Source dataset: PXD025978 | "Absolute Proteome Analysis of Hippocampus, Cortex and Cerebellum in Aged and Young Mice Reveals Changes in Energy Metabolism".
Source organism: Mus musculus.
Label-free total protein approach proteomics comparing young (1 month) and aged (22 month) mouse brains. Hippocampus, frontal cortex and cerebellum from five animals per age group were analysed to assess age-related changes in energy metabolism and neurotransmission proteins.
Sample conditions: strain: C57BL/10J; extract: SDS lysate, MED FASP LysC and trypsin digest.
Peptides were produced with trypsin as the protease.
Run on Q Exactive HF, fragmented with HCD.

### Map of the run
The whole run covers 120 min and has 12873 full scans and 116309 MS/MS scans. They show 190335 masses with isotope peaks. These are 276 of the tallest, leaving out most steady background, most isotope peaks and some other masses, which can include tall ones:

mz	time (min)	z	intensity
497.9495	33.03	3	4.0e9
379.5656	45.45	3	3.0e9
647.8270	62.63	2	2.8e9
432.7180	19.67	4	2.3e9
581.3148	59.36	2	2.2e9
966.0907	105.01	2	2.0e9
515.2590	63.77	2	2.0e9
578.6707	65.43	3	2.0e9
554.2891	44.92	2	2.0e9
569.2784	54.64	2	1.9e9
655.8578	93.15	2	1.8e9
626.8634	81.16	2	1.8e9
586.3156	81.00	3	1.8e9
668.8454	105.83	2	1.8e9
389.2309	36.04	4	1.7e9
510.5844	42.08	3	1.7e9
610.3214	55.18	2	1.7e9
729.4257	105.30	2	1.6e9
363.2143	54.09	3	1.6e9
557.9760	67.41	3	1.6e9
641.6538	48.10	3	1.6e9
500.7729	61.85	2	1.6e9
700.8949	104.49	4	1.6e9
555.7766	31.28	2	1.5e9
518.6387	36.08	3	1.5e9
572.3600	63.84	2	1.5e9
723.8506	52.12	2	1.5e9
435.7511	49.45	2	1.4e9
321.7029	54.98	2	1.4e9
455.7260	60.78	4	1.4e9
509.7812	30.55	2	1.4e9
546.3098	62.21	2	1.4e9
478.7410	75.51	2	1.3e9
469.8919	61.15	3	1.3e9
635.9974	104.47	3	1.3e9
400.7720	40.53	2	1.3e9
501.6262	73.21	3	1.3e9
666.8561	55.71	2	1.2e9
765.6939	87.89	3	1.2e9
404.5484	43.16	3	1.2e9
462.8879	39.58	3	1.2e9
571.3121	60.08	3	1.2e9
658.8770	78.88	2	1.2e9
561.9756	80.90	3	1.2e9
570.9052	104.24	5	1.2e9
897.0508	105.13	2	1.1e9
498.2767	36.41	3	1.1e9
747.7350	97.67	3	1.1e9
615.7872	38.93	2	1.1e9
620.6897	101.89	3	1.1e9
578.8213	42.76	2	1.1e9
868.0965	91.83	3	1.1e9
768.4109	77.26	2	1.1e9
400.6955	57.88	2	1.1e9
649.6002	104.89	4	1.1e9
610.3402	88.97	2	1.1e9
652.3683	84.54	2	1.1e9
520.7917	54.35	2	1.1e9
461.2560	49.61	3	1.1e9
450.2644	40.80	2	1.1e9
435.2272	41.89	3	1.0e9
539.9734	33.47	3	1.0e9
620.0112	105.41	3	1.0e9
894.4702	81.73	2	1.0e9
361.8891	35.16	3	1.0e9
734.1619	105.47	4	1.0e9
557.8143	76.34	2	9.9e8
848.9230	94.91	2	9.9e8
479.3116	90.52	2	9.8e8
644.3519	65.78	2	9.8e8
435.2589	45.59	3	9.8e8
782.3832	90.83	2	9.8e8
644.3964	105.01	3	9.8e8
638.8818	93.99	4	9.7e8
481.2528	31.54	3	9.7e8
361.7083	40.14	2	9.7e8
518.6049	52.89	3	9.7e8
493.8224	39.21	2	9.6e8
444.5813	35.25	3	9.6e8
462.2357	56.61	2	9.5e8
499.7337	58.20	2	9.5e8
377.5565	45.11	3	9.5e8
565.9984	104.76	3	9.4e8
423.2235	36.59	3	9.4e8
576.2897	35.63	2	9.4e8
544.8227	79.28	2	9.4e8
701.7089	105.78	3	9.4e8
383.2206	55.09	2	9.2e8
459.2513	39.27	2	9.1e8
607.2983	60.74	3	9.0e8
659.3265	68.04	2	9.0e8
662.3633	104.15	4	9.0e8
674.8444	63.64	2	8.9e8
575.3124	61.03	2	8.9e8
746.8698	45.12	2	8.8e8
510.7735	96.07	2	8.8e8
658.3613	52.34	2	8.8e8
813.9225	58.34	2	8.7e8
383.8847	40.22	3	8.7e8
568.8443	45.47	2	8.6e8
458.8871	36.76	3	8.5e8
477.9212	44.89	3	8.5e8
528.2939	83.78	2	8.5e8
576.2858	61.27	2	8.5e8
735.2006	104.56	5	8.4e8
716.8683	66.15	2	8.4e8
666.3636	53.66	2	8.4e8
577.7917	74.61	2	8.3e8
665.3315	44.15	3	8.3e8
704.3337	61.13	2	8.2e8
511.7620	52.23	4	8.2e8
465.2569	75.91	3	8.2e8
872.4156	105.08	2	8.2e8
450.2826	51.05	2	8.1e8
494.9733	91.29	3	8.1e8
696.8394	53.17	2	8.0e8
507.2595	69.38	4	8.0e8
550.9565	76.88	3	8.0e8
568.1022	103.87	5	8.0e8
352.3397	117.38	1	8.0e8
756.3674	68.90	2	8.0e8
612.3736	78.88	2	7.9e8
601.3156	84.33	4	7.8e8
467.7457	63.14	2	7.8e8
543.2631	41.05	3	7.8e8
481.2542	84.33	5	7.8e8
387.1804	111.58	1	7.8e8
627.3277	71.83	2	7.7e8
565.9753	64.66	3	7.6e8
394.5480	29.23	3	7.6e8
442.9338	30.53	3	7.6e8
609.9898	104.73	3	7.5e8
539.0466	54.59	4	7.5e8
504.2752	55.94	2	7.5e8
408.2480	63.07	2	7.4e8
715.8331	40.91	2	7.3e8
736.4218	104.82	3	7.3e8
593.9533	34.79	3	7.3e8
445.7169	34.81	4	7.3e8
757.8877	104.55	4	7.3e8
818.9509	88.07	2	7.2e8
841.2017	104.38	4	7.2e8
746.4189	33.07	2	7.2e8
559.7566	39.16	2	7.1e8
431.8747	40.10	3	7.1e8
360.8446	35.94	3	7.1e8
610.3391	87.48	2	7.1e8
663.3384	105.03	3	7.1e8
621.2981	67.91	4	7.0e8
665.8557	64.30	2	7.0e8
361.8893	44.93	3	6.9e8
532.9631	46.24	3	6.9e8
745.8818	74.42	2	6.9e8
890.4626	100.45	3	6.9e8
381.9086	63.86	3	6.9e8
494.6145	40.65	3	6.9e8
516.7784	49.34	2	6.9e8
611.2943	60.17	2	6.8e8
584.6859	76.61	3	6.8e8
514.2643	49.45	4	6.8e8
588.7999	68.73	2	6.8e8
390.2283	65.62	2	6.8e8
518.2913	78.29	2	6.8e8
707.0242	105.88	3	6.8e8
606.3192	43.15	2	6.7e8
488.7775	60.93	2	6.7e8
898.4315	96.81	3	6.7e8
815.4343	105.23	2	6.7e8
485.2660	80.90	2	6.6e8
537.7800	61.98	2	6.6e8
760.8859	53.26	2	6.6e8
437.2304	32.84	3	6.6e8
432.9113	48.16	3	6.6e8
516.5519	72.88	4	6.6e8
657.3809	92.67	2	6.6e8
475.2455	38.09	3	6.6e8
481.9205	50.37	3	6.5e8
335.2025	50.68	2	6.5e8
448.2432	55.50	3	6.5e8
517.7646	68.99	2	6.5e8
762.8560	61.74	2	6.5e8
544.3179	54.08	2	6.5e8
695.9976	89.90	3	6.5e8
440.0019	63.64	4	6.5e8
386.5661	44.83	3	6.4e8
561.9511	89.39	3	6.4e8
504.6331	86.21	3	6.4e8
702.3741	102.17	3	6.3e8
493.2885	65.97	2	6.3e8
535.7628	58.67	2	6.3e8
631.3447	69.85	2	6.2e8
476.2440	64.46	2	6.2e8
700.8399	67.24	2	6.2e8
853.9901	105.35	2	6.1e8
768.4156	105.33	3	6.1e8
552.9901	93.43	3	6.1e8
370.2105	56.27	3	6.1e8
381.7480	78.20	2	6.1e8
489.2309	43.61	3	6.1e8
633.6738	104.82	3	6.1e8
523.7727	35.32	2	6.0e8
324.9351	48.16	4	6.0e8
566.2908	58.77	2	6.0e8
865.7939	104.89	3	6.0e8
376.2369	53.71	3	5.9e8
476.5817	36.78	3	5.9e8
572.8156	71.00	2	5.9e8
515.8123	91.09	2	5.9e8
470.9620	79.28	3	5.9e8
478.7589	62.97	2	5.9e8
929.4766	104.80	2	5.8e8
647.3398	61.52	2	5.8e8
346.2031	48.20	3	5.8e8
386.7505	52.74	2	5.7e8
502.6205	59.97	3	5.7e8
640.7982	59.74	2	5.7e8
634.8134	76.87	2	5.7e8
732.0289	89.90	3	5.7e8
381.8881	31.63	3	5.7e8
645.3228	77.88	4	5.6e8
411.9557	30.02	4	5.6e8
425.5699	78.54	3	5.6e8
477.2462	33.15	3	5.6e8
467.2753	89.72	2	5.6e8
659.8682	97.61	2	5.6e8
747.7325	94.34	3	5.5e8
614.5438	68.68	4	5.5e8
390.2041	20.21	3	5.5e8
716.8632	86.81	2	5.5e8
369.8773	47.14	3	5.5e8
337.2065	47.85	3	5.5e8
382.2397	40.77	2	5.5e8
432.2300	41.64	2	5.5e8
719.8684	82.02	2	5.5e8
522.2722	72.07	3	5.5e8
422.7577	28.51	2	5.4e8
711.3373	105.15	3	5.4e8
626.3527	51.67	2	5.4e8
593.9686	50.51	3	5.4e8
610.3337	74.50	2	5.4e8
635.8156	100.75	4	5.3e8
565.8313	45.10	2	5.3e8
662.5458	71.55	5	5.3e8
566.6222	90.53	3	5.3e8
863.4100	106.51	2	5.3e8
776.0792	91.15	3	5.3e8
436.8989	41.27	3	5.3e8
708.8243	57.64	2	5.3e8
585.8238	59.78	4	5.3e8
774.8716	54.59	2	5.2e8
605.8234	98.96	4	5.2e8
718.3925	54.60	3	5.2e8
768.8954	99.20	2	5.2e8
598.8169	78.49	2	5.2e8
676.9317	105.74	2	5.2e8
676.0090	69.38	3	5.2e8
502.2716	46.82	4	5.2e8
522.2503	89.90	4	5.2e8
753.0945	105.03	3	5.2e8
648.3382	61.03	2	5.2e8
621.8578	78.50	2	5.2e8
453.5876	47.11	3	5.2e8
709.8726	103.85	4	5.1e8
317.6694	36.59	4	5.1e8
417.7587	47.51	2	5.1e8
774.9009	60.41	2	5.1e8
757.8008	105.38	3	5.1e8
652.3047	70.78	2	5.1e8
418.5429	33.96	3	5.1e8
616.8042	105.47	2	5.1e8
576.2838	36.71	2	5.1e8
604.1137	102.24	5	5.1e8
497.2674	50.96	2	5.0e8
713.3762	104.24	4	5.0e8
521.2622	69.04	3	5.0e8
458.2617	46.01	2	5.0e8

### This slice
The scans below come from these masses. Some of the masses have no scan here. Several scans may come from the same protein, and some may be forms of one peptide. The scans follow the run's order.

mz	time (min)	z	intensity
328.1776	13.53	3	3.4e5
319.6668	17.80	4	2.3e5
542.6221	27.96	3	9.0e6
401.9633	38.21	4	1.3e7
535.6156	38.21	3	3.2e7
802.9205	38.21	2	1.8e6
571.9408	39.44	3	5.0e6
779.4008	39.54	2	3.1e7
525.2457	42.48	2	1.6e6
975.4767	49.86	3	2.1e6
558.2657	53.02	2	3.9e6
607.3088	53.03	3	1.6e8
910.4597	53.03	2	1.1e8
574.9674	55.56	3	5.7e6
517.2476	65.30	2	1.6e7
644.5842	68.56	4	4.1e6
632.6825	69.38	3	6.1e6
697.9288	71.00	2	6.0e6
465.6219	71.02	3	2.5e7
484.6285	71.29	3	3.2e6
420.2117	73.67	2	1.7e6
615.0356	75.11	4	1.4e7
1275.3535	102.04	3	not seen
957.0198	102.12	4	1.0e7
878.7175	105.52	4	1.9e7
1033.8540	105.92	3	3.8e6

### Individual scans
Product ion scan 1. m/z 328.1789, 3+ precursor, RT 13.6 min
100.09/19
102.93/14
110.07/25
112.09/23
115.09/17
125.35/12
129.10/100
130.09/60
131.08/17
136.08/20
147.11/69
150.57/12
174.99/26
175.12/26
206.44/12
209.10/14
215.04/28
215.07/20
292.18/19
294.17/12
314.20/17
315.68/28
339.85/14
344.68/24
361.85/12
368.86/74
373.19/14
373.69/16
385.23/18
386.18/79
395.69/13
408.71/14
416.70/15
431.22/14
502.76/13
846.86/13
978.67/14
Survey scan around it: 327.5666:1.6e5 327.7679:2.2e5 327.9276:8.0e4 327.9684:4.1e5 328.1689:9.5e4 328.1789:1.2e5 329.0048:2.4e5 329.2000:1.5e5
Marked peaks: no ion series assigned
Candidate sequences: unassigned

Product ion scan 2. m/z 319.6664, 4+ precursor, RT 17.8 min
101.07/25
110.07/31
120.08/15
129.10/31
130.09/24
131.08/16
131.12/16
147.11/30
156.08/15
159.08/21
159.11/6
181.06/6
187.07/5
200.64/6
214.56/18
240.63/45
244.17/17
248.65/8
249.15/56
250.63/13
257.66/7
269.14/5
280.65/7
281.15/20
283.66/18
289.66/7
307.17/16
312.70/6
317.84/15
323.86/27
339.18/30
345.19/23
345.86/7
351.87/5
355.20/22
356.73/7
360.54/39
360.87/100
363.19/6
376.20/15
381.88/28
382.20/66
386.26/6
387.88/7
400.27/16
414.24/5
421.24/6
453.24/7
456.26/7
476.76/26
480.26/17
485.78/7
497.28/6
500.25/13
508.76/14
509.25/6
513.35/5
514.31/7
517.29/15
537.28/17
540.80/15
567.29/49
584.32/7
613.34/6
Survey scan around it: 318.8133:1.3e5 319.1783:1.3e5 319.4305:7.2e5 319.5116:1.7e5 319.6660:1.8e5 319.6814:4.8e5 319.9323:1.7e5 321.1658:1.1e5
Marked peaks: imm Q 101.07 | imm H 110.07 | y1-H2O 129.10 | y1-NH3 130.09 | y1 147.11 | y4(2+) 250.63 | b6(2+) 345.19 | y3 363.19 | b4 414.24 | y4 500.25
Candidate sequences:
1) TLQAM(ox)KSHSEK - very low
From: Semaphorin-6D (Sema6d, Q76KF0), if the peptide is right

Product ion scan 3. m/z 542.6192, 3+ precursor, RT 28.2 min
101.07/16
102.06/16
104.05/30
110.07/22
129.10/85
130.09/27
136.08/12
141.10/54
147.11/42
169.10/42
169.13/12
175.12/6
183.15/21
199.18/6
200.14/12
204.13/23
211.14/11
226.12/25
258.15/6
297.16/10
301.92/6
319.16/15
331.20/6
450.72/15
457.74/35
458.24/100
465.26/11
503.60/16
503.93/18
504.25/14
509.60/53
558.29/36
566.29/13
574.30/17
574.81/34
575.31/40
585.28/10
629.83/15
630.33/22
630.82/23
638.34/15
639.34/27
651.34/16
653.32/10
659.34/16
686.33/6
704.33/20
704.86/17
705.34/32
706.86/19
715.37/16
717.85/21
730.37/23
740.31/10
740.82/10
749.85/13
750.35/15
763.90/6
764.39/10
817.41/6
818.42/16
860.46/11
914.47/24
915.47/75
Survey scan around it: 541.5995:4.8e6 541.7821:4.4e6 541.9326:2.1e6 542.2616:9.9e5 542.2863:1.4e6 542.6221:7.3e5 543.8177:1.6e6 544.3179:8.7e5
Marked peaks: imm Q 101.07 | imm E 102.06 | y1-H2O 129.10 | y1-NH3 130.09 | y1 147.11 | a2 169.13 | y2 204.13 | int. PQA 297.16 | y3 319.16 | y10(2+) 465.26 | y16(3+) 509.60 | y6 558.29 | b12-H2O(2+) 574.30 | b12-NH3(2+) 574.81 | b12-NH3(2+) 13C 575.31 | y14(2+) 651.34 | y7 659.34 | y15-NH3(2+) 706.86 | y15(2+) 715.37 | y8 730.37 | y16(2+) 763.90
Candidate sequences:
1) VPQATAEAKATPAADGK - high
From: Cell cycle exit and neuronal differentiation protein 1 (Cend1, Q9JKC6)

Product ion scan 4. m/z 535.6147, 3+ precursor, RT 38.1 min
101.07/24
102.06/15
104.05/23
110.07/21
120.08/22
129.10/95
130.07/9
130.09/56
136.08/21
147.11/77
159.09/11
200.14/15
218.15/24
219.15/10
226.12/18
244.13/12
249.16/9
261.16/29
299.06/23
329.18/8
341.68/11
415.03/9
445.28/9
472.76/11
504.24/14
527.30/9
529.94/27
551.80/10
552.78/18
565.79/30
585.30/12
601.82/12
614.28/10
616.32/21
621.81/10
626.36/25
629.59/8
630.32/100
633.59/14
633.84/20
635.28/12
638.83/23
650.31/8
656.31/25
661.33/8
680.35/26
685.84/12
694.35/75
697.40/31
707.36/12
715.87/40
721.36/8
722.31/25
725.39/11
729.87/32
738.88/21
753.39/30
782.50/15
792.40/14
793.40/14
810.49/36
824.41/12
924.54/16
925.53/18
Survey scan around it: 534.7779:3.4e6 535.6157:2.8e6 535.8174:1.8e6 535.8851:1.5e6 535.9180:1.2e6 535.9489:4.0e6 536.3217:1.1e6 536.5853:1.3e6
Marked peaks: imm Q 101.07 | imm E 102.06 | imm F 120.08 | y1-H2O 129.10 | y1-NH3 130.09 | y1 147.11 | imm W 159.09 | y2-H2O 200.14 | y2 218.15 | y3-NH3 329.18 | b7(2+) 472.76 | precursor-NH3(3+) 529.94 | b8(2+) 565.79 | b9-NH3(2+) 621.81 | b9(2+) 630.32 | y5 661.33 | b10-NH3(2+) 685.84 | b10(2+) 694.35 | y11-H2O(2+) 715.87 | b11-NH3(2+) 721.36 | b11(2+) 729.87
Candidate sequences:
1) RINREQFWEQAK - high
From: Drebrin (Dbn1, Q9QXS6)
Probable second peptide in the scan: LGREEPAMSMDANGK (3+), giving y5 504.24 | b5 585.30 | y6 635.28 | y7 722.31 | b7 753.39

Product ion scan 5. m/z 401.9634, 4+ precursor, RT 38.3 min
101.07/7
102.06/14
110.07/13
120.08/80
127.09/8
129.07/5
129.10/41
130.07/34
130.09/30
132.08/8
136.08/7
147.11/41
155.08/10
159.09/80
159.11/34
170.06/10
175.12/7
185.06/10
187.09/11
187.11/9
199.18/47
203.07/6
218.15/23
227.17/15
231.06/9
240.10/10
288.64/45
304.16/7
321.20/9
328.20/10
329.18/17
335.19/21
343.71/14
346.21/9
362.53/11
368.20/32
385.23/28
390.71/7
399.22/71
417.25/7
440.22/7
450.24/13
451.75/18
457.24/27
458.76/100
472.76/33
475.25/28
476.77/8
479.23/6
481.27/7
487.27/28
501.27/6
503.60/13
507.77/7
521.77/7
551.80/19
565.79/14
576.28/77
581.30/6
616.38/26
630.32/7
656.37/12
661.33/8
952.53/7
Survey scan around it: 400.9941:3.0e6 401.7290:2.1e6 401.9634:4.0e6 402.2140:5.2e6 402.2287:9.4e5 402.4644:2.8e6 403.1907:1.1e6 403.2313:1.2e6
Same neutral mass as scan 4, at another charge and at about the same time. Recurring here: that scan's b7(2+), b8(2+), b9(2+), y1, y2 and y5.
Marked peaks: imm Q 101.07 | imm E 102.06 | imm F 120.08 | b2-NH3(2+) 127.09 | y1-H2O 129.10 | y1-NH3 130.09 | y1 147.11 | imm W 159.09 | y2 218.15 | y3-H2O 328.20 | y3-NH3 329.18 | b5(2+) 335.19 | y3 346.21 | b6-NH3(2+) 390.71 | b6(2+) 399.22 | y4-H2O 457.24 | b7(2+) 472.76 | y4 475.25 | b8(2+) 565.79 | b9(2+) 630.32 | y5 661.33
Candidate sequences:
1) RINREQFWEQAK - very high
From: Drebrin (Dbn1, Q9QXS6)

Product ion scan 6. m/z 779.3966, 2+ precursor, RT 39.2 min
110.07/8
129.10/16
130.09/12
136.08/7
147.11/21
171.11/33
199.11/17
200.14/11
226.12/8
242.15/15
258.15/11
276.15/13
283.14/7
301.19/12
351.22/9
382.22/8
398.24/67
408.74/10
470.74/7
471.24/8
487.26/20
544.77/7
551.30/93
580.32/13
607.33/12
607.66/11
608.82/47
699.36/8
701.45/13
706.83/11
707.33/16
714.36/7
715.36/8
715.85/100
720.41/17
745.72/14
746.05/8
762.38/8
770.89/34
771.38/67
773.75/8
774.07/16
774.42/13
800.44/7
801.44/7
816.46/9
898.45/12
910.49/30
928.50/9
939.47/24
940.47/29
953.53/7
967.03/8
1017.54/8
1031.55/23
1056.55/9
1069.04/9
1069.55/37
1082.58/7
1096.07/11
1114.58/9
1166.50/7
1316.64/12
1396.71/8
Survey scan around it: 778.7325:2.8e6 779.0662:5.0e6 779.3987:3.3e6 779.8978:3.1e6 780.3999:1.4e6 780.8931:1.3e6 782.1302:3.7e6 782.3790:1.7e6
Marked peaks: b2 242.15 | y6 800.44 | y7 928.50 | y8 1056.55 | y10 1316.64
Candidate sequences:
1) LQMEQQQQLQQR - high
From: Mitochondrial import receptor subunit TOM22 homolog (Tomm22, Q9CPQ3)
Probable second peptide in the scan: TPPQRPPPQGGPGQPQGMQPPGK (3+), giving y1 147.11 | b2 199.11 | y3 301.19 | y4 398.24 | b5 580.32 | y7 714.36 | y9 939.47

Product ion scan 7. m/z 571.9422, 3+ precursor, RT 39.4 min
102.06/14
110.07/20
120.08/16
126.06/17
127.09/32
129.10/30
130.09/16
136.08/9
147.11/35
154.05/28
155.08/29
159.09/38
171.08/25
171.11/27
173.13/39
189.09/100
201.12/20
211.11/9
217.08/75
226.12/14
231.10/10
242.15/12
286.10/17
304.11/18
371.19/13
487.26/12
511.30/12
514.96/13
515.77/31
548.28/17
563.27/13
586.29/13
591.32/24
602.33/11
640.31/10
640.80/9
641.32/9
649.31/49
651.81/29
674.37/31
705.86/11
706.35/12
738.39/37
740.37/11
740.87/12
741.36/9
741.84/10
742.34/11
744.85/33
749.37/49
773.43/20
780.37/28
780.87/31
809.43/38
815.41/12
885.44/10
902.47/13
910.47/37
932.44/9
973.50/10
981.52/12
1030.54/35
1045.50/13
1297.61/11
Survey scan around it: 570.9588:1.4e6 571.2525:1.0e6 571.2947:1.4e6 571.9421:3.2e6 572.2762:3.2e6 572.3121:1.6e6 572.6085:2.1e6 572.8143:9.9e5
Marked peaks: imm E 102.06 | imm F 120.08 | y1-H2O 129.10 | y1-NH3 130.09 | y1 147.11 | int. SL-CO 173.13 | a2 189.09 | int. SL 201.12 | b2 217.08 | b3-H2O 286.10 | b3 304.11 | y4-NH3 487.26 | y10(2+) 548.28 | y5 591.32 | y12-H2O(2+) 640.31 | y12-NH3(2+) 640.80 | y12(2+) 649.31 | y13(2+) 705.86 | y6 738.39 | y14-H2O(2+) 740.37 | y14-H2O(2+) 13C 740.87 | y14(2+) 749.37 | y7 809.43 | y8 910.47 | y12 1297.61
Candidate sequences:
1) SESLSDNATAFSNRSK - very high
From: Vesicle-associated membrane protein 4 (Vamp4, O70480)

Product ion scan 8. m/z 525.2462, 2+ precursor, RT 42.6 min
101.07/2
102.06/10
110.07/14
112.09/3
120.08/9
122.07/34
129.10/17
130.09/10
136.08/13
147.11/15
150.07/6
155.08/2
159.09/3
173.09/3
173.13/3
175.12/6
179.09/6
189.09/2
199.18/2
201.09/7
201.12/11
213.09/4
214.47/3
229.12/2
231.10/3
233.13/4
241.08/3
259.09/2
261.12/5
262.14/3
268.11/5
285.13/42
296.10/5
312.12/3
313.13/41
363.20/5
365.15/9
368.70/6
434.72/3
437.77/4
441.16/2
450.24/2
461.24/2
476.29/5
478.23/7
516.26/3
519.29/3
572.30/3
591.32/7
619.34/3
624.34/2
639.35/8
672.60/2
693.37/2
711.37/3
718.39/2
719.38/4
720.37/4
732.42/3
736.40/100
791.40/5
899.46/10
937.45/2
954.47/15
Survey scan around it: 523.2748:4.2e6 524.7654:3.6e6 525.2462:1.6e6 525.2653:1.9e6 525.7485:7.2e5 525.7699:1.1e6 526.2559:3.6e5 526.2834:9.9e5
Marked peaks: a1 102.06 | y1-H2O 129.10 | y1-NH3 130.09 | y1 147.11 | a2 231.10 | b2-H2O 241.08 | b2 259.09 | y2 262.14 | b3-H2O 312.12 | y3 365.15 | b4-H2O 441.16 | y4 478.23 | y5 591.32 | y6 720.37 | y7 791.40
Candidate sequences:
1) EEAEIICDK - very high
From: N-acylneuraminate-9-phosphatase (Nanp, Q9CPT3)

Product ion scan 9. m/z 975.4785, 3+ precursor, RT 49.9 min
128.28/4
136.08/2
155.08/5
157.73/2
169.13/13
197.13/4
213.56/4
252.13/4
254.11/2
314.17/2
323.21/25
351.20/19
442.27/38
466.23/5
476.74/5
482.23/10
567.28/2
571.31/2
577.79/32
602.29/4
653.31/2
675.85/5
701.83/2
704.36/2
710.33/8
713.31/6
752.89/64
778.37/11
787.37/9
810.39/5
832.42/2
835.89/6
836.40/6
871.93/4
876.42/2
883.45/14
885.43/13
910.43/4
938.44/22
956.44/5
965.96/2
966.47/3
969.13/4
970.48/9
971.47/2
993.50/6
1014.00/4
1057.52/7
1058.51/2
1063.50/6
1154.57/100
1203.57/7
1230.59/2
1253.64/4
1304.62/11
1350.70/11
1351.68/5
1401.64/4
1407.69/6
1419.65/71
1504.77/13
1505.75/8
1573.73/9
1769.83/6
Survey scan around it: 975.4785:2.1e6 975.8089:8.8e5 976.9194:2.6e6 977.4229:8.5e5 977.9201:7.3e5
Marked peaks: imm Y 136.08 | int. PG 155.08 | int. PV-CO 169.13 | int. PV 197.13 | int. PGP 252.13 | int. PGPV 351.20 | y4 442.27 | y9-H2O(2+) 476.74 | int. PPATD 482.23 | y5 571.31 | y11(2+) 577.79 | b13(2+) 602.29 | y13(2+) 675.85 | b15-NH3(2+) 701.83 | y14(2+) 704.36 | b15(2+) 710.33 | y15(2+) 752.89 | b17-H2O(2+) 778.37 | b17(2+) 787.37 | y16(2+) 810.39 | b18(2+) 835.89 | b18(2+) 13C 836.40 | b19-H2O(2+) 876.42 | y8 883.45 | b19(2+) 885.43 | b10 938.44 | precursor-H2O(3+) 969.13 | y9 970.48 | y20(2+) 993.50 | y10 1057.52 | y11 1154.57 | b13 1203.57 | y25(2+) 1230.59 | y12 1253.64 | b14 1304.62 | y13 1350.70 | b15-H2O 1401.64 | y14 1407.69 | b15 1419.65 | y15 1504.77 | b17 1573.73 | b19 1769.83
Candidate sequences:
1) YGGSVGSRSSPPATDPGPVPSSPSQEPPTK as its M+1 isotope - high
From: UBX domain-containing protein 1 (Ubxn1, Q922Y1)

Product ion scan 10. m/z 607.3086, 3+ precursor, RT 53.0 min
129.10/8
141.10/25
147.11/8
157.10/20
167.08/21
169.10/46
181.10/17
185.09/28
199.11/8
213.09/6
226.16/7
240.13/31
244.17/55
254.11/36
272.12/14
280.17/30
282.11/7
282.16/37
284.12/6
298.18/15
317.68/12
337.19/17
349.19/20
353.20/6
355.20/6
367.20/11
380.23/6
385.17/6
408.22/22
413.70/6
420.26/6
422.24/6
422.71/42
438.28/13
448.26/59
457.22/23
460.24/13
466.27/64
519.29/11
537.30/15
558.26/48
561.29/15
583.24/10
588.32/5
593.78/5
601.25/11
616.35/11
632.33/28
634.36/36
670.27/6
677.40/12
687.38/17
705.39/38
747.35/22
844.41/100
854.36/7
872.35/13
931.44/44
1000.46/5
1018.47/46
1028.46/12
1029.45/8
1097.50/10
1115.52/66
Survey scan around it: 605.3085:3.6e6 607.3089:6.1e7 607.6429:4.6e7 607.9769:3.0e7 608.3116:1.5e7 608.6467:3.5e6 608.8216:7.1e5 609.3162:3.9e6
Marked peaks: y1-H2O 129.10 | a2 141.10 | y1 147.11 | int. PS-CO 157.10 | int. PS-H2O 167.08 | b2 169.10 | int. PT-H2O 181.10 | int. PS 185.09 | int. PT 199.11 | int. PD 213.09 | y2-H2O 226.16 | int. PAA 240.13 | y2 244.17 | int. PSS-H2O 254.11 | int. PSS 272.12 | int. PTV-H2O 280.17 | int. PDA 284.12 | int. PTV 298.18 | int. PAAP 337.19 | b4-H2O 349.19 | y3-H2O 355.20 | int. PDAT 385.17 | y8-H2O(2+) 413.70 | y8(2+) 422.71 | b5-H2O 448.26 | y9-H2O(2+) 457.22 | y4 460.24 | b5 466.27 | int. PTVPAA 537.30 | y11(2+) 558.26 | y5 561.29 | y12(2+) 593.78 | int. PDATSE 601.25 | b7-H2O 616.35 | y6 632.33 | b7 634.36 | a8 677.40 | b8-H2O 687.38 | b8 705.39 | y7 747.35 | y8 844.41 | y9 931.44 | y10-H2O 1000.46 | y10 1018.47 | y11 1115.52
Candidate sequences:
1) PAPTVPAAPSSPDATSEPK - very high
From: Cell cycle exit and neuronal differentiation protein 1 (Cend1, Q9JKC6)

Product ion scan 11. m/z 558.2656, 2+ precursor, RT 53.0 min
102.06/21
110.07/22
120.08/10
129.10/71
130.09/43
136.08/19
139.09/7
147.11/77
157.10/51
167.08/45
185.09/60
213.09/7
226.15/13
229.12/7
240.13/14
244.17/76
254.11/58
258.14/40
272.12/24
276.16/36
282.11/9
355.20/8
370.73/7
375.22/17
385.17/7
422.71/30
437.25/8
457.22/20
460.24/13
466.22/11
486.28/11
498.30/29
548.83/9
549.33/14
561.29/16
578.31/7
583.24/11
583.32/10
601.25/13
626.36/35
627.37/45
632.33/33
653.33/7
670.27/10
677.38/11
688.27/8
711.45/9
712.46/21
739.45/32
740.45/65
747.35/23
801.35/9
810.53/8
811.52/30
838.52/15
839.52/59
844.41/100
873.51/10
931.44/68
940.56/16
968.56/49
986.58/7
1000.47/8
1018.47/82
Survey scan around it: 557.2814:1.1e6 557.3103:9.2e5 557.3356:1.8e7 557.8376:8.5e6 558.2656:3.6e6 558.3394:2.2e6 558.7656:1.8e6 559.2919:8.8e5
Relative to scan 10, the neutral mass is about 704.39 Da lighter. The two peak together, so the shorter may have broken off the longer in the ion source. Recurring here: that scan's y4, y5, y6, y7, y8, y8(2+), y9 and y10.
Marked peaks: imm E 102.06 | y1-H2O 129.10 | y1-NH3 130.09 | y1 147.11 | a2 157.10 | b2-H2O 167.08 | b2 185.09 | int. PD 213.09 | y2-H2O 226.15 | y2 244.17 | b3-H2O 254.11 | b3 272.12 | y3-H2O 355.20 | int. PDAT 385.17 | y8(2+) 422.71 | y9-H2O(2+) 457.22 | y4 460.24 | y9(2+) 466.22 | y5 561.29 | int. PDATSE 601.25 | y6 632.33 | y7 747.35 | y8 844.41 | y9 931.44 | y10 1018.47
Candidate sequences:
1) PSSPDATSEPK - very high
From: Cell cycle exit and neuronal differentiation protein 1 (Cend1, Q9JKC6)

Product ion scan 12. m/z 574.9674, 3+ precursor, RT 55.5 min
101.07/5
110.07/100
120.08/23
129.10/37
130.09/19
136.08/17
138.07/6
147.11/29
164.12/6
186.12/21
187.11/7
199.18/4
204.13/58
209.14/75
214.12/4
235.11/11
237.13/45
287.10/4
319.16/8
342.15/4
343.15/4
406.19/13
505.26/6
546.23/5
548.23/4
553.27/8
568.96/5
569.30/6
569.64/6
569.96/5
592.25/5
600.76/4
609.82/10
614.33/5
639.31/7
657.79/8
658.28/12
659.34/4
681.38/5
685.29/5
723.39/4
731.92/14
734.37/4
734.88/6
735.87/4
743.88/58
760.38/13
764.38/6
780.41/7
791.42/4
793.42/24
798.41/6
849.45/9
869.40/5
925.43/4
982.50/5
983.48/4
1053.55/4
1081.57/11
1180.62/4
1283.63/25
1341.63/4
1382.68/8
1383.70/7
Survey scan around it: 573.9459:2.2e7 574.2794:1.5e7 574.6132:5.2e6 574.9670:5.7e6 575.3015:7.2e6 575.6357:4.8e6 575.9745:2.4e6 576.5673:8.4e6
Marked peaks: imm H 110.07 | y1-H2O 129.10 | y1-NH3 130.09 | imm Y 136.08 | y1 147.11 | y2-H2O 186.12 | y2-NH3 187.11 | y2 204.13 | a2 209.14 | b2 237.13 | y3 319.16 | y4 406.19 | y5 505.26 | b9(2+) 553.27 | b10(2+) 609.82 | y13-H2O(2+) 734.88 | y13(2+) 743.88 | b13(2+) 760.38 | y14(2+) 793.42
Candidate sequences:
1) HVGYSYRLEIVSDGK - very high
From: Glutamate receptor 1 (Gria1, P23818)

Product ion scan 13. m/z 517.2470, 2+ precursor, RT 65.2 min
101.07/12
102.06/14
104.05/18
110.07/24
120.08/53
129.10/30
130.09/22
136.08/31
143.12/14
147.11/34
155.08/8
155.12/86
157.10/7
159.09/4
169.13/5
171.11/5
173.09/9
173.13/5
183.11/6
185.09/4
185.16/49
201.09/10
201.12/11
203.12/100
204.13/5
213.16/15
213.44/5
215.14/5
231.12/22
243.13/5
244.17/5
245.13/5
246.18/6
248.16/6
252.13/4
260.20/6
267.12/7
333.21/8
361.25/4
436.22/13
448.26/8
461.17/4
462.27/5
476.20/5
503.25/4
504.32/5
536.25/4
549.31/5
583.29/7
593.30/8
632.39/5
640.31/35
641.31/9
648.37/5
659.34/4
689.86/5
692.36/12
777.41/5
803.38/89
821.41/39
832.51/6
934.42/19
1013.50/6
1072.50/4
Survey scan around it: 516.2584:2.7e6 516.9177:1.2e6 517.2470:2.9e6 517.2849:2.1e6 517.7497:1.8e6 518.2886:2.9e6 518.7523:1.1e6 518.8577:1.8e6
Marked peaks: imm M 104.05 | imm F 120.08 | y1-H2O 129.10 | y1-NH3 130.09 | imm Y 136.08 | y1 147.11 | a2 203.12 | b2 231.12 | y2 246.18 | y3 333.21 | y4 436.22 | y5 583.29 | y6 640.31 | y7 803.38 | y8 934.42
Candidate sequences:
1) VMYGFCSVK - very high
From: Drebrin (Dbn1, Q9QXS6)

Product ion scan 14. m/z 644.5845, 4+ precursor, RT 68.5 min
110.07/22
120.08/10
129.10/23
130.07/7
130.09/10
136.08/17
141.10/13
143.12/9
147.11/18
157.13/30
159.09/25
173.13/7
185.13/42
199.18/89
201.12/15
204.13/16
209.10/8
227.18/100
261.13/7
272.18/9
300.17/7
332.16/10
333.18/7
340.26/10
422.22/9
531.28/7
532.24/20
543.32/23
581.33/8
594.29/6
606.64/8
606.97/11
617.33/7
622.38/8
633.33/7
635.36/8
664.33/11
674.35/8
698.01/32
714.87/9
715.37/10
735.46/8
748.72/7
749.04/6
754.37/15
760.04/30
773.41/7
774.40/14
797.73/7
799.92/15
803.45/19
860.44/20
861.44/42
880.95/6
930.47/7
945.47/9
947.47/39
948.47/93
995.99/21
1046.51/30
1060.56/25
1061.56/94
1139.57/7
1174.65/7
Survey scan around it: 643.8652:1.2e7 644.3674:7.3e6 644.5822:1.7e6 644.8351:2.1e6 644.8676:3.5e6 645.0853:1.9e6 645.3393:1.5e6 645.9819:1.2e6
Marked peaks: imm H 110.07 | y1-H2O 129.10 | y1-NH3 130.09 | imm Y 136.08 | y1 147.11 | a2 157.13 | imm W 159.09 | b2 185.13 | y5 622.38 | y17(3+) 664.33 | y18(3+) 698.01 | y6 735.46 | y19(3+) 760.04 | y20(3+) 797.73 | y15(2+) 880.95 | y16(2+) 945.47 | y17(2+) 995.99 | y18(2+) 1046.51 | y19(2+) 1139.57
Candidate sequences:
1) IAIWTTECENRDAVTHIGRVYK - high
From: Eukaryotic translation initiation factor 4E (Eif4e, P63073)

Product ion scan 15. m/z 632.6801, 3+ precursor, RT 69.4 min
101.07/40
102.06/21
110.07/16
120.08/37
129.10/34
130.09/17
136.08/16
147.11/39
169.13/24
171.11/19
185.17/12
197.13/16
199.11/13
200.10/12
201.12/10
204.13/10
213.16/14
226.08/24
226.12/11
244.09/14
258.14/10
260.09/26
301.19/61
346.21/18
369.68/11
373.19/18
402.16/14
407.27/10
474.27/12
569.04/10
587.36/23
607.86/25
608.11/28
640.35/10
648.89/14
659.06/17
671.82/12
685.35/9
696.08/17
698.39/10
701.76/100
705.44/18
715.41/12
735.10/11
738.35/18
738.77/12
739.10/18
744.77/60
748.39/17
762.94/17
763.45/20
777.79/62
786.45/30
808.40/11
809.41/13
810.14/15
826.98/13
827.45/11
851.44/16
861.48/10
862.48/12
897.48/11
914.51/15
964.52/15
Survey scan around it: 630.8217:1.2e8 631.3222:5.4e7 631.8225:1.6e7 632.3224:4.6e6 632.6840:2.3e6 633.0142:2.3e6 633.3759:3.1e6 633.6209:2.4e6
Marked peaks: imm Q 101.07 | a1 102.06 | y1-H2O 129.10 | y1-NH3 130.09 | y1 147.11 | b2-H2O 226.08 | b2 244.09 | y2-NH3 258.14 | y3 346.21 | b6-H2O(2+) 369.68 | y4 474.27 | y5 587.36 | y11(2+) 648.89 | y6-NH3 698.39 | y12(2+) 705.44 | y6 715.41 | b6-H2O 738.35 | y13(2+) 762.94 | y13(2+) 13C 763.45 | y7 786.45 | y14(2+) 826.98 | b7-H2O 851.44 | y8-NH3 897.48 | y8 914.51 | b8-H2O 964.52
Candidate sequences:
1) ENQDIRLLQAQLQAQK - very high
From: Pre-B-cell leukemia transcription factor-interacting protein 1 (Pbxip1, Q3TVI8)

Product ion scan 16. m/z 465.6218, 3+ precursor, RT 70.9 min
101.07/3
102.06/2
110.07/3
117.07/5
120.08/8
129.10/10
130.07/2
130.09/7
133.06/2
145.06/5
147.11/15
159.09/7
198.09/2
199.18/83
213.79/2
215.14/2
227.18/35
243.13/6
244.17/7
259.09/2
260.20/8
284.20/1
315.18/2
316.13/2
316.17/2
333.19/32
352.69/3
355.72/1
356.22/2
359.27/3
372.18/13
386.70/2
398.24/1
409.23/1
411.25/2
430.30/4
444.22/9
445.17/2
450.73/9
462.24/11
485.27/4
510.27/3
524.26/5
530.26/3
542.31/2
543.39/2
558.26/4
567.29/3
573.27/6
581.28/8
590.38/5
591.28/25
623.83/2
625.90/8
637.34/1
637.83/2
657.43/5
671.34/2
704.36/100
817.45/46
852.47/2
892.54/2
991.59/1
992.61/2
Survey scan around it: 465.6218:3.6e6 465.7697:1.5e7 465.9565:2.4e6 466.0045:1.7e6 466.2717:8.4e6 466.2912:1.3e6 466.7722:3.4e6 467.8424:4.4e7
Marked peaks: a2 117.07 | y1-H2O 129.10 | y1-NH3 130.09 | b2 145.06 | y1 147.11 | b3-H2O 198.09 | y2 260.20 | y3 359.27 | y4 430.30 | b6 542.31 | y5 543.39 | y11(2+) 590.38 | y12(2+) 625.90 | y6 657.43 | b9 852.47
Candidate sequences:
1) GSALRGPVNLAVLK - high
From: Glutamate receptor 1 (Gria1, P23818)

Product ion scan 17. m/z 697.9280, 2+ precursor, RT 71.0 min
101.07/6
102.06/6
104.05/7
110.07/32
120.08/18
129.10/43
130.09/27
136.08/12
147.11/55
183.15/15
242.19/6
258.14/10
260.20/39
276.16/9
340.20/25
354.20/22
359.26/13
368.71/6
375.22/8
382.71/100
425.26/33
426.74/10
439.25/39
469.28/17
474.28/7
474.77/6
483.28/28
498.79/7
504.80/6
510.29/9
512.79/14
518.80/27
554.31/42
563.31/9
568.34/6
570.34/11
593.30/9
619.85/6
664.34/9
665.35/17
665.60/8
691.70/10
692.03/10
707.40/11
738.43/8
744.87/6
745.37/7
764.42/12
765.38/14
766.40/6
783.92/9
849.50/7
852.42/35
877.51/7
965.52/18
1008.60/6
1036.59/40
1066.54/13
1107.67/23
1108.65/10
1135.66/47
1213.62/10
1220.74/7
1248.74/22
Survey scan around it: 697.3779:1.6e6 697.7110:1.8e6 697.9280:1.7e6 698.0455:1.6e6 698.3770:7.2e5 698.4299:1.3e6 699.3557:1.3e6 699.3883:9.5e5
Same neutral mass as scan 16, at another charge and at about the same time. Recurring here: that scan's y1, y2 and y3.
Marked peaks: y1-H2O 129.10 | y1-NH3 130.09 | y1 147.11 | y2-H2O 242.19 | y2 260.20 | y3 359.26 | b9(2+) 426.74 | b10-H2O(2+) 474.28 | b10-NH3(2+) 474.77 | b10(2+) 483.28 | b11(2+) 518.80 | b12(2+) 568.34 | b8 738.43 | a11 1008.60 | b11 1036.59 | a12 1107.67 | b12 1135.66 | a13 1220.74 | b13 1248.74
Candidate sequences:
1) GSALRGPVNLAVLK - high
From: Glutamate receptor 1 (Gria1, P23818)
Probable second peptide in the scan: VRVNTHGIFTISTASMVEK (3+), giving y2 276.16 | y3 375.22 | b5 570.34 | y5 593.30 | y6 664.34 | b6 707.40 | b7 764.42 | y7 765.38 | b8 877.51 | y10 1066.54 | y11 1213.62

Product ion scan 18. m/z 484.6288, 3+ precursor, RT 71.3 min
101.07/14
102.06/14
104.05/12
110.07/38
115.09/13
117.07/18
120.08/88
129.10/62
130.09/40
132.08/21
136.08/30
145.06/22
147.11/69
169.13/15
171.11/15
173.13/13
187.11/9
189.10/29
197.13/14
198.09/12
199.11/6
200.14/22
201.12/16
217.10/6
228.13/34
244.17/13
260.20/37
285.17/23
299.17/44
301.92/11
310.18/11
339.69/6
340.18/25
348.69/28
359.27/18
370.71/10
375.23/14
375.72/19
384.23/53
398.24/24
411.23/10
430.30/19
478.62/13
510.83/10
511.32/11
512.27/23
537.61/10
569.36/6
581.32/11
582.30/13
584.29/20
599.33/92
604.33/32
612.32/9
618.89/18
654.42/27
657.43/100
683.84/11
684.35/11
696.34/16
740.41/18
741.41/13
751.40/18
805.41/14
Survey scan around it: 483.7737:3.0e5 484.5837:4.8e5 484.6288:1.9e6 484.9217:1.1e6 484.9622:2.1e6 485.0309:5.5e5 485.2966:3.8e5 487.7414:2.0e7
Marked peaks: a2 117.07 | y1-H2O 129.10 | y1-NH3 130.09 | b2 145.06 | y1 147.11 | b3-H2O 198.09 | y2 260.20 | int. NLA 299.17 | b7-H2O(2+) 339.69 | b7-NH3(2+) 340.18 | b7(2+) 348.69 | y3 359.27 | int. VNLA 398.24 | y4 430.30 | precursor-H2O(3+) 478.62 | b6-H2O 581.32 | b6-NH3 582.30 | b6 599.33 | y11(2+) 618.89 | y12(2+) 654.42 | y6 657.43
Candidate sequences:
1) GSALRNPVNLAVLK - very high
From: a variant or close relative of Glutamate receptor 1 (Gria1, P23818)

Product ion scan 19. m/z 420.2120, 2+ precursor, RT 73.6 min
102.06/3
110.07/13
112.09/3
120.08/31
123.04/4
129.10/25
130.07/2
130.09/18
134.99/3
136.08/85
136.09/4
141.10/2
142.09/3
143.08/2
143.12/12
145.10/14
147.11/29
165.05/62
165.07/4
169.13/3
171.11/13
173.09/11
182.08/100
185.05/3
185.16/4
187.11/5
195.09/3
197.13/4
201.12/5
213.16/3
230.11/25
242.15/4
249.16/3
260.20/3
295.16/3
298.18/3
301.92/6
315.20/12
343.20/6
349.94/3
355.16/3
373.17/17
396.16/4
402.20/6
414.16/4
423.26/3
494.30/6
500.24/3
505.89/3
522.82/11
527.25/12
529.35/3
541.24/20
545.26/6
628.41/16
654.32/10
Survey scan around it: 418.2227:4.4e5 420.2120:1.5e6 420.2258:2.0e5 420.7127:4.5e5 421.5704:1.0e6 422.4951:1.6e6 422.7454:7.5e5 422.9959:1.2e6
Marked peaks: imm Y 136.08 | a2 145.10 | b2 173.09 | y1 182.08 | b3 230.11 | int. AGL 242.15 | y2 295.16 | a4 315.20 | b4 343.20 | int. GLSD 373.17 | b6-H2O 527.25 | b6 545.26
Candidate sequences:
1) TAGLSDLY - very high
From: Tumor susceptibility gene 101 protein (Tsg101, Q61187)

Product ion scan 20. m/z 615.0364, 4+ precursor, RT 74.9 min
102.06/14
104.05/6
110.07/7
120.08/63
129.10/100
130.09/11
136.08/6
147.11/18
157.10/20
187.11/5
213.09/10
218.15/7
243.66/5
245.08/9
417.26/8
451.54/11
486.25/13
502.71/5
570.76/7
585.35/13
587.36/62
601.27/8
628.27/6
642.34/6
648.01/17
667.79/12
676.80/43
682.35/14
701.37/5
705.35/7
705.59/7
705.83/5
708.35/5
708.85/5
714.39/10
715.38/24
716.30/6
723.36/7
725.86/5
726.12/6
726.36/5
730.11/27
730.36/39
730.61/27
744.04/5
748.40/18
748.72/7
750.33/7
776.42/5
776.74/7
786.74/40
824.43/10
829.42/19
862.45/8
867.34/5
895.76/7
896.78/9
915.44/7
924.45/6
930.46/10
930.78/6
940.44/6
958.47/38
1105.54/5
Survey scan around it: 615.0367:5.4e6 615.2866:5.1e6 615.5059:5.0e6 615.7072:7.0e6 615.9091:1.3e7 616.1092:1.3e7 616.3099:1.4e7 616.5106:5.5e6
Marked peaks: imm E 102.06 | imm M 104.05 | imm H 110.07 | imm F 120.08 | y1-H2O 129.10 | y1-NH3 130.09 | y1 147.11 | y2 218.15 | b3 417.26 | y12(3+) 451.54 | y4 486.25 | y10(2+) 570.76 | b5 585.35 | y11(2+) 628.27 | y12-H2O(2+) 667.79 | y12(2+) 676.80 | b12(2+) 708.85 | b6 714.39 | y13(2+) 750.33 | b7 829.42 | b8-H2O 940.44 | b8 958.47 | b9 1105.54
Candidate sequences:
1) LRFPAEDEFPDVSSH(ox)NNHMAK - low
2) LRFPAEDEFPDVSSHNNHM(ox)AK - very low

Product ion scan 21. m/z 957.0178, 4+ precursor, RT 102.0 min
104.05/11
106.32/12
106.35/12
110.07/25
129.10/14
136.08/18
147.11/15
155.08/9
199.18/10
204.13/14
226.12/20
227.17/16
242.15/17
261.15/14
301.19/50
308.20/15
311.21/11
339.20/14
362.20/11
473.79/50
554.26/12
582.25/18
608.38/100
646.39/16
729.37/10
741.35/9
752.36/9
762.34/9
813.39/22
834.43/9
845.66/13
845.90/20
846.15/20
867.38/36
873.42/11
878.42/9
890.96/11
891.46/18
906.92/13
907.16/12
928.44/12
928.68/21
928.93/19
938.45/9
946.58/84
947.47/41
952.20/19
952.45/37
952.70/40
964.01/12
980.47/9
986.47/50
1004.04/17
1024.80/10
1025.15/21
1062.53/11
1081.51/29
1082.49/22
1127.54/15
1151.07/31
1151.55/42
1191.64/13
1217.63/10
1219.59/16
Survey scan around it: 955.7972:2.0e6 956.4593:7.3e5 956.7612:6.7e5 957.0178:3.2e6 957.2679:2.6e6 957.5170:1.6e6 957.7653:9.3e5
Marked peaks: imm M 104.05 | y1-H2O 129.10 | y1 147.11 | y2 204.13 | int. PGA 226.12 | b2 242.15 | y3 301.19 | int. LPP 308.20 | int. PGAL 339.20 | y10(2+) 473.79 | y6 608.38 | b13(2+) 834.43 | b14(2+) 890.96 | b14(2+) 13C 891.46 | y10 946.58 | b16(2+) 1004.04
Candidate sequences:
1) LQMEQQQQLQQRQILLGPNTGLSGGMPGALPPLPGK as its M+1 isotope - high
2) LQMEQQQQLQQRQILLGPN(deam)TGLSGGMPGALPPLPGK - very low
From: Mitochondrial import receptor subunit TOM22 homolog (Tomm22, Q9CPQ3)

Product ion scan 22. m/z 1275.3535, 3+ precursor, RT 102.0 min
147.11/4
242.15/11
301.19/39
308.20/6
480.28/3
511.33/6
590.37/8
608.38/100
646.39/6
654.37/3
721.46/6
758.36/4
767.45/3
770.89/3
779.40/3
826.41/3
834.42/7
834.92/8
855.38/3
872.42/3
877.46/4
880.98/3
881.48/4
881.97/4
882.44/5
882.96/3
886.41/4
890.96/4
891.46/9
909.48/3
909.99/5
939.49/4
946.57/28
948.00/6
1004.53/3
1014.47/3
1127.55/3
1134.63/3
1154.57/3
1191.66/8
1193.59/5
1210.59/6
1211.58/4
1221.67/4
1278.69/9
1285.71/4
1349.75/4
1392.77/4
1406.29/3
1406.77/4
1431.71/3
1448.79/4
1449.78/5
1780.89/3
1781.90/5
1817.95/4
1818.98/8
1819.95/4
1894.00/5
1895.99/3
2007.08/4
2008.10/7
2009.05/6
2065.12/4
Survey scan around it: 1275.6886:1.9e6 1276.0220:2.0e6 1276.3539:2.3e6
Marked peaks: y1 147.11 | b2 242.15 | y3 301.19 | int. LPP 308.20 | y5 511.33 | y6 608.38 | y7 721.46 | b6 758.36 | b13(2+) 834.42 | b13(2+) 13C 834.92 | y19(2+) 880.98 | y19(2+) 13C 881.48 | b14-NH3(2+) 882.44 | b7 886.41 | b14(2+) 890.96 | y20(2+) 909.48 | y20(2+) 13C 909.99 | y10 946.57 | b8 1014.47 | b9 1127.55 | y12 1134.63 | y13 1191.66 | y14 1278.69 | y16 1448.79 | y20 1817.95 | b15 1894.00 | b16 2007.08
Candidate sequences:
1) LQMEQQQQLQQRQILLGPNTGLSGGMPGALPPLPGK - very high
From: Mitochondrial import receptor subunit TOM22 homolog (Tomm22, Q9CPQ3)

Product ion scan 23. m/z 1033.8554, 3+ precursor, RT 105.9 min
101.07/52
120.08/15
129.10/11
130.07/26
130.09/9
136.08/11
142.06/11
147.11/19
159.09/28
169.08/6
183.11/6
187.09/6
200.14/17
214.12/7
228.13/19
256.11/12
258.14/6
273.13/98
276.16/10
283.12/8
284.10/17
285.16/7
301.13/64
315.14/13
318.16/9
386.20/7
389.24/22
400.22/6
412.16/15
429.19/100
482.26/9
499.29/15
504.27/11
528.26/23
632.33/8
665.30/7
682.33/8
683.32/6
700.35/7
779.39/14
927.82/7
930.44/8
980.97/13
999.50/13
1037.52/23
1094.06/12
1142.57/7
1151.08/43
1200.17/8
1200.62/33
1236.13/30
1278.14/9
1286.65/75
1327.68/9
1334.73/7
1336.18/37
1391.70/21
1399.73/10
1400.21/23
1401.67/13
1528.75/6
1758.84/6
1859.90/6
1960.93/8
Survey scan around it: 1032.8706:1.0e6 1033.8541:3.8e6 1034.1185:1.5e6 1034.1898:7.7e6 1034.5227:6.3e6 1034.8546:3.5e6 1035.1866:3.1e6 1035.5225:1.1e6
Marked peaks: imm Q 101.07 | imm F 120.08 | y1-H2O 129.10 | y1-NH3 130.09 | imm Y 136.08 | y1 147.11 | imm W 159.09 | int. QV-CO 200.14 | int. VN 214.12 | int. QV 228.13 | y2-H2O 258.14 | a2 273.13 | y2 276.16 | b2-H2O 283.12 | b2-NH3 284.10 | int. AVN 285.16 | b2 301.13 | int. WQ 315.14 | int. TAVN 386.20 | y3 389.24 | int. QVTA 400.22 | b3-NH3 412.16 | b3 429.19 | y4 504.27 | b4 528.26 | y5 632.33 | b6-H2O 682.33 | b6-NH3 683.32 | b6 700.35 | y6 779.39 | y15(2+) 930.44 | y16(2+) 980.97 | y17(2+) 1037.52 | y18(2+) 1094.06 | y19-NH3(2+) 1142.57 | y19(2+) 1151.08 | y20(2+) 1200.62 | y21(2+) 1236.13 | y22-NH3(2+) 1278.14 | y22(2+) 1286.65 | y23-NH3(2+) 1327.68 | y23(2+) 1336.18 | y24-NH3(2+) 1391.70 | y24(2+) 1400.21 | y12 1528.75 | y14 1758.84 | y15 1859.90 | y16 1960.93
Candidate sequences:
1) NWQVTAVNILTTTEEGYRMLFQDLEK - very high
From: Glutamate receptor 1 (Gria1, P23818)

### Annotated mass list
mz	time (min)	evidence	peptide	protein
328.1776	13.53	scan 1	no label	-
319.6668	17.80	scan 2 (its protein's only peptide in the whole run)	TLQAM(ox)KSHSEK (only a guess)	Sema6d, if the peptide is right (rests on one peptide)
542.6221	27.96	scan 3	VPQATAEAKATPAADGK	Cend1
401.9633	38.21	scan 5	RINREQFWEQAK	Dbn1
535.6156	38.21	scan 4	RINREQFWEQAK	Dbn1
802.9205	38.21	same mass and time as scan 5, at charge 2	RINREQFWEQAK	Dbn1
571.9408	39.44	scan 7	SESLSDNATAFSNRSK	Vamp4
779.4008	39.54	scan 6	LQMEQQQQLQQR	Tomm22
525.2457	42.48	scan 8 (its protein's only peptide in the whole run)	EEAEIICDK	Nanp (rests on one peptide)
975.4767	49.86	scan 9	YGGSVGSRSSPPATDPGPVPSSPSQEPPTK as its M+1 isotope	Ubxn1
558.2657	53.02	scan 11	PSSPDATSEPK	Cend1
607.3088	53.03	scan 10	PAPTVPAAPSSPDATSEPK	Cend1
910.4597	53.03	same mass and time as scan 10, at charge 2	PAPTVPAAPSSPDATSEPK	Cend1
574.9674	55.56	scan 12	HVGYSYRLEIVSDGK	Gria1
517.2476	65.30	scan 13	VMYGFCSVK	Dbn1
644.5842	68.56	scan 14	IAIWTTECENRDAVTHIGRVYK	Eif4e
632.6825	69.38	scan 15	ENQDIRLLQAQLQAQK	Pbxip1
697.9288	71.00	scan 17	GSALRGPVNLAVLK	Gria1
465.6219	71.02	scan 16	GSALRGPVNLAVLK	Gria1
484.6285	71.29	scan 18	GSALRNPVNLAVLK	a variant or close relative of Gria1
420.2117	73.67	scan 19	TAGLSDLY	Tsg101
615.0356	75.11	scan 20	LRFPAEDEFPDVSSH(ox)NNHMAK (only a guess)	-
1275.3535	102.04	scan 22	LQMEQQQQLQQRQILLGPNTGLSGGMPGALPPLPGK	Tomm22
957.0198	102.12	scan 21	LQMEQQQQLQQRQILLGPNTGLSGGMPGALPPLPGK as its M+1 isotope	Tomm22
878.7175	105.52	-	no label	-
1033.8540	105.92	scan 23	NWQVTAVNILTTTEEGYRMLFQDLEK	Gria1

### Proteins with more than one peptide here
- Scans 3, 10 and 11: 3 peptides of Cell cycle exit and neuronal differentiation protein 1 (Cend1, Q9JKC6). These scans cover residues 17-33 and 80-98 of its 149 residues.
- Scans 4, 5 and 13: 2 peptides of Drebrin (Dbn1, Q9QXS6). These scans cover residues 63-71 and 174-185 of its 706 residues.
- Scans 6, 21 and 22: 2 peptides of Mitochondrial import receptor subunit TOM22 homolog (Tomm22, Q9CPQ3). These scans cover residues 106-141 of its 142 residues.
- Scans 12, 16, 17, 18 and 23: 4 peptides of Glutamate receptor 1 (Gria1, P23818) or of its close relatives.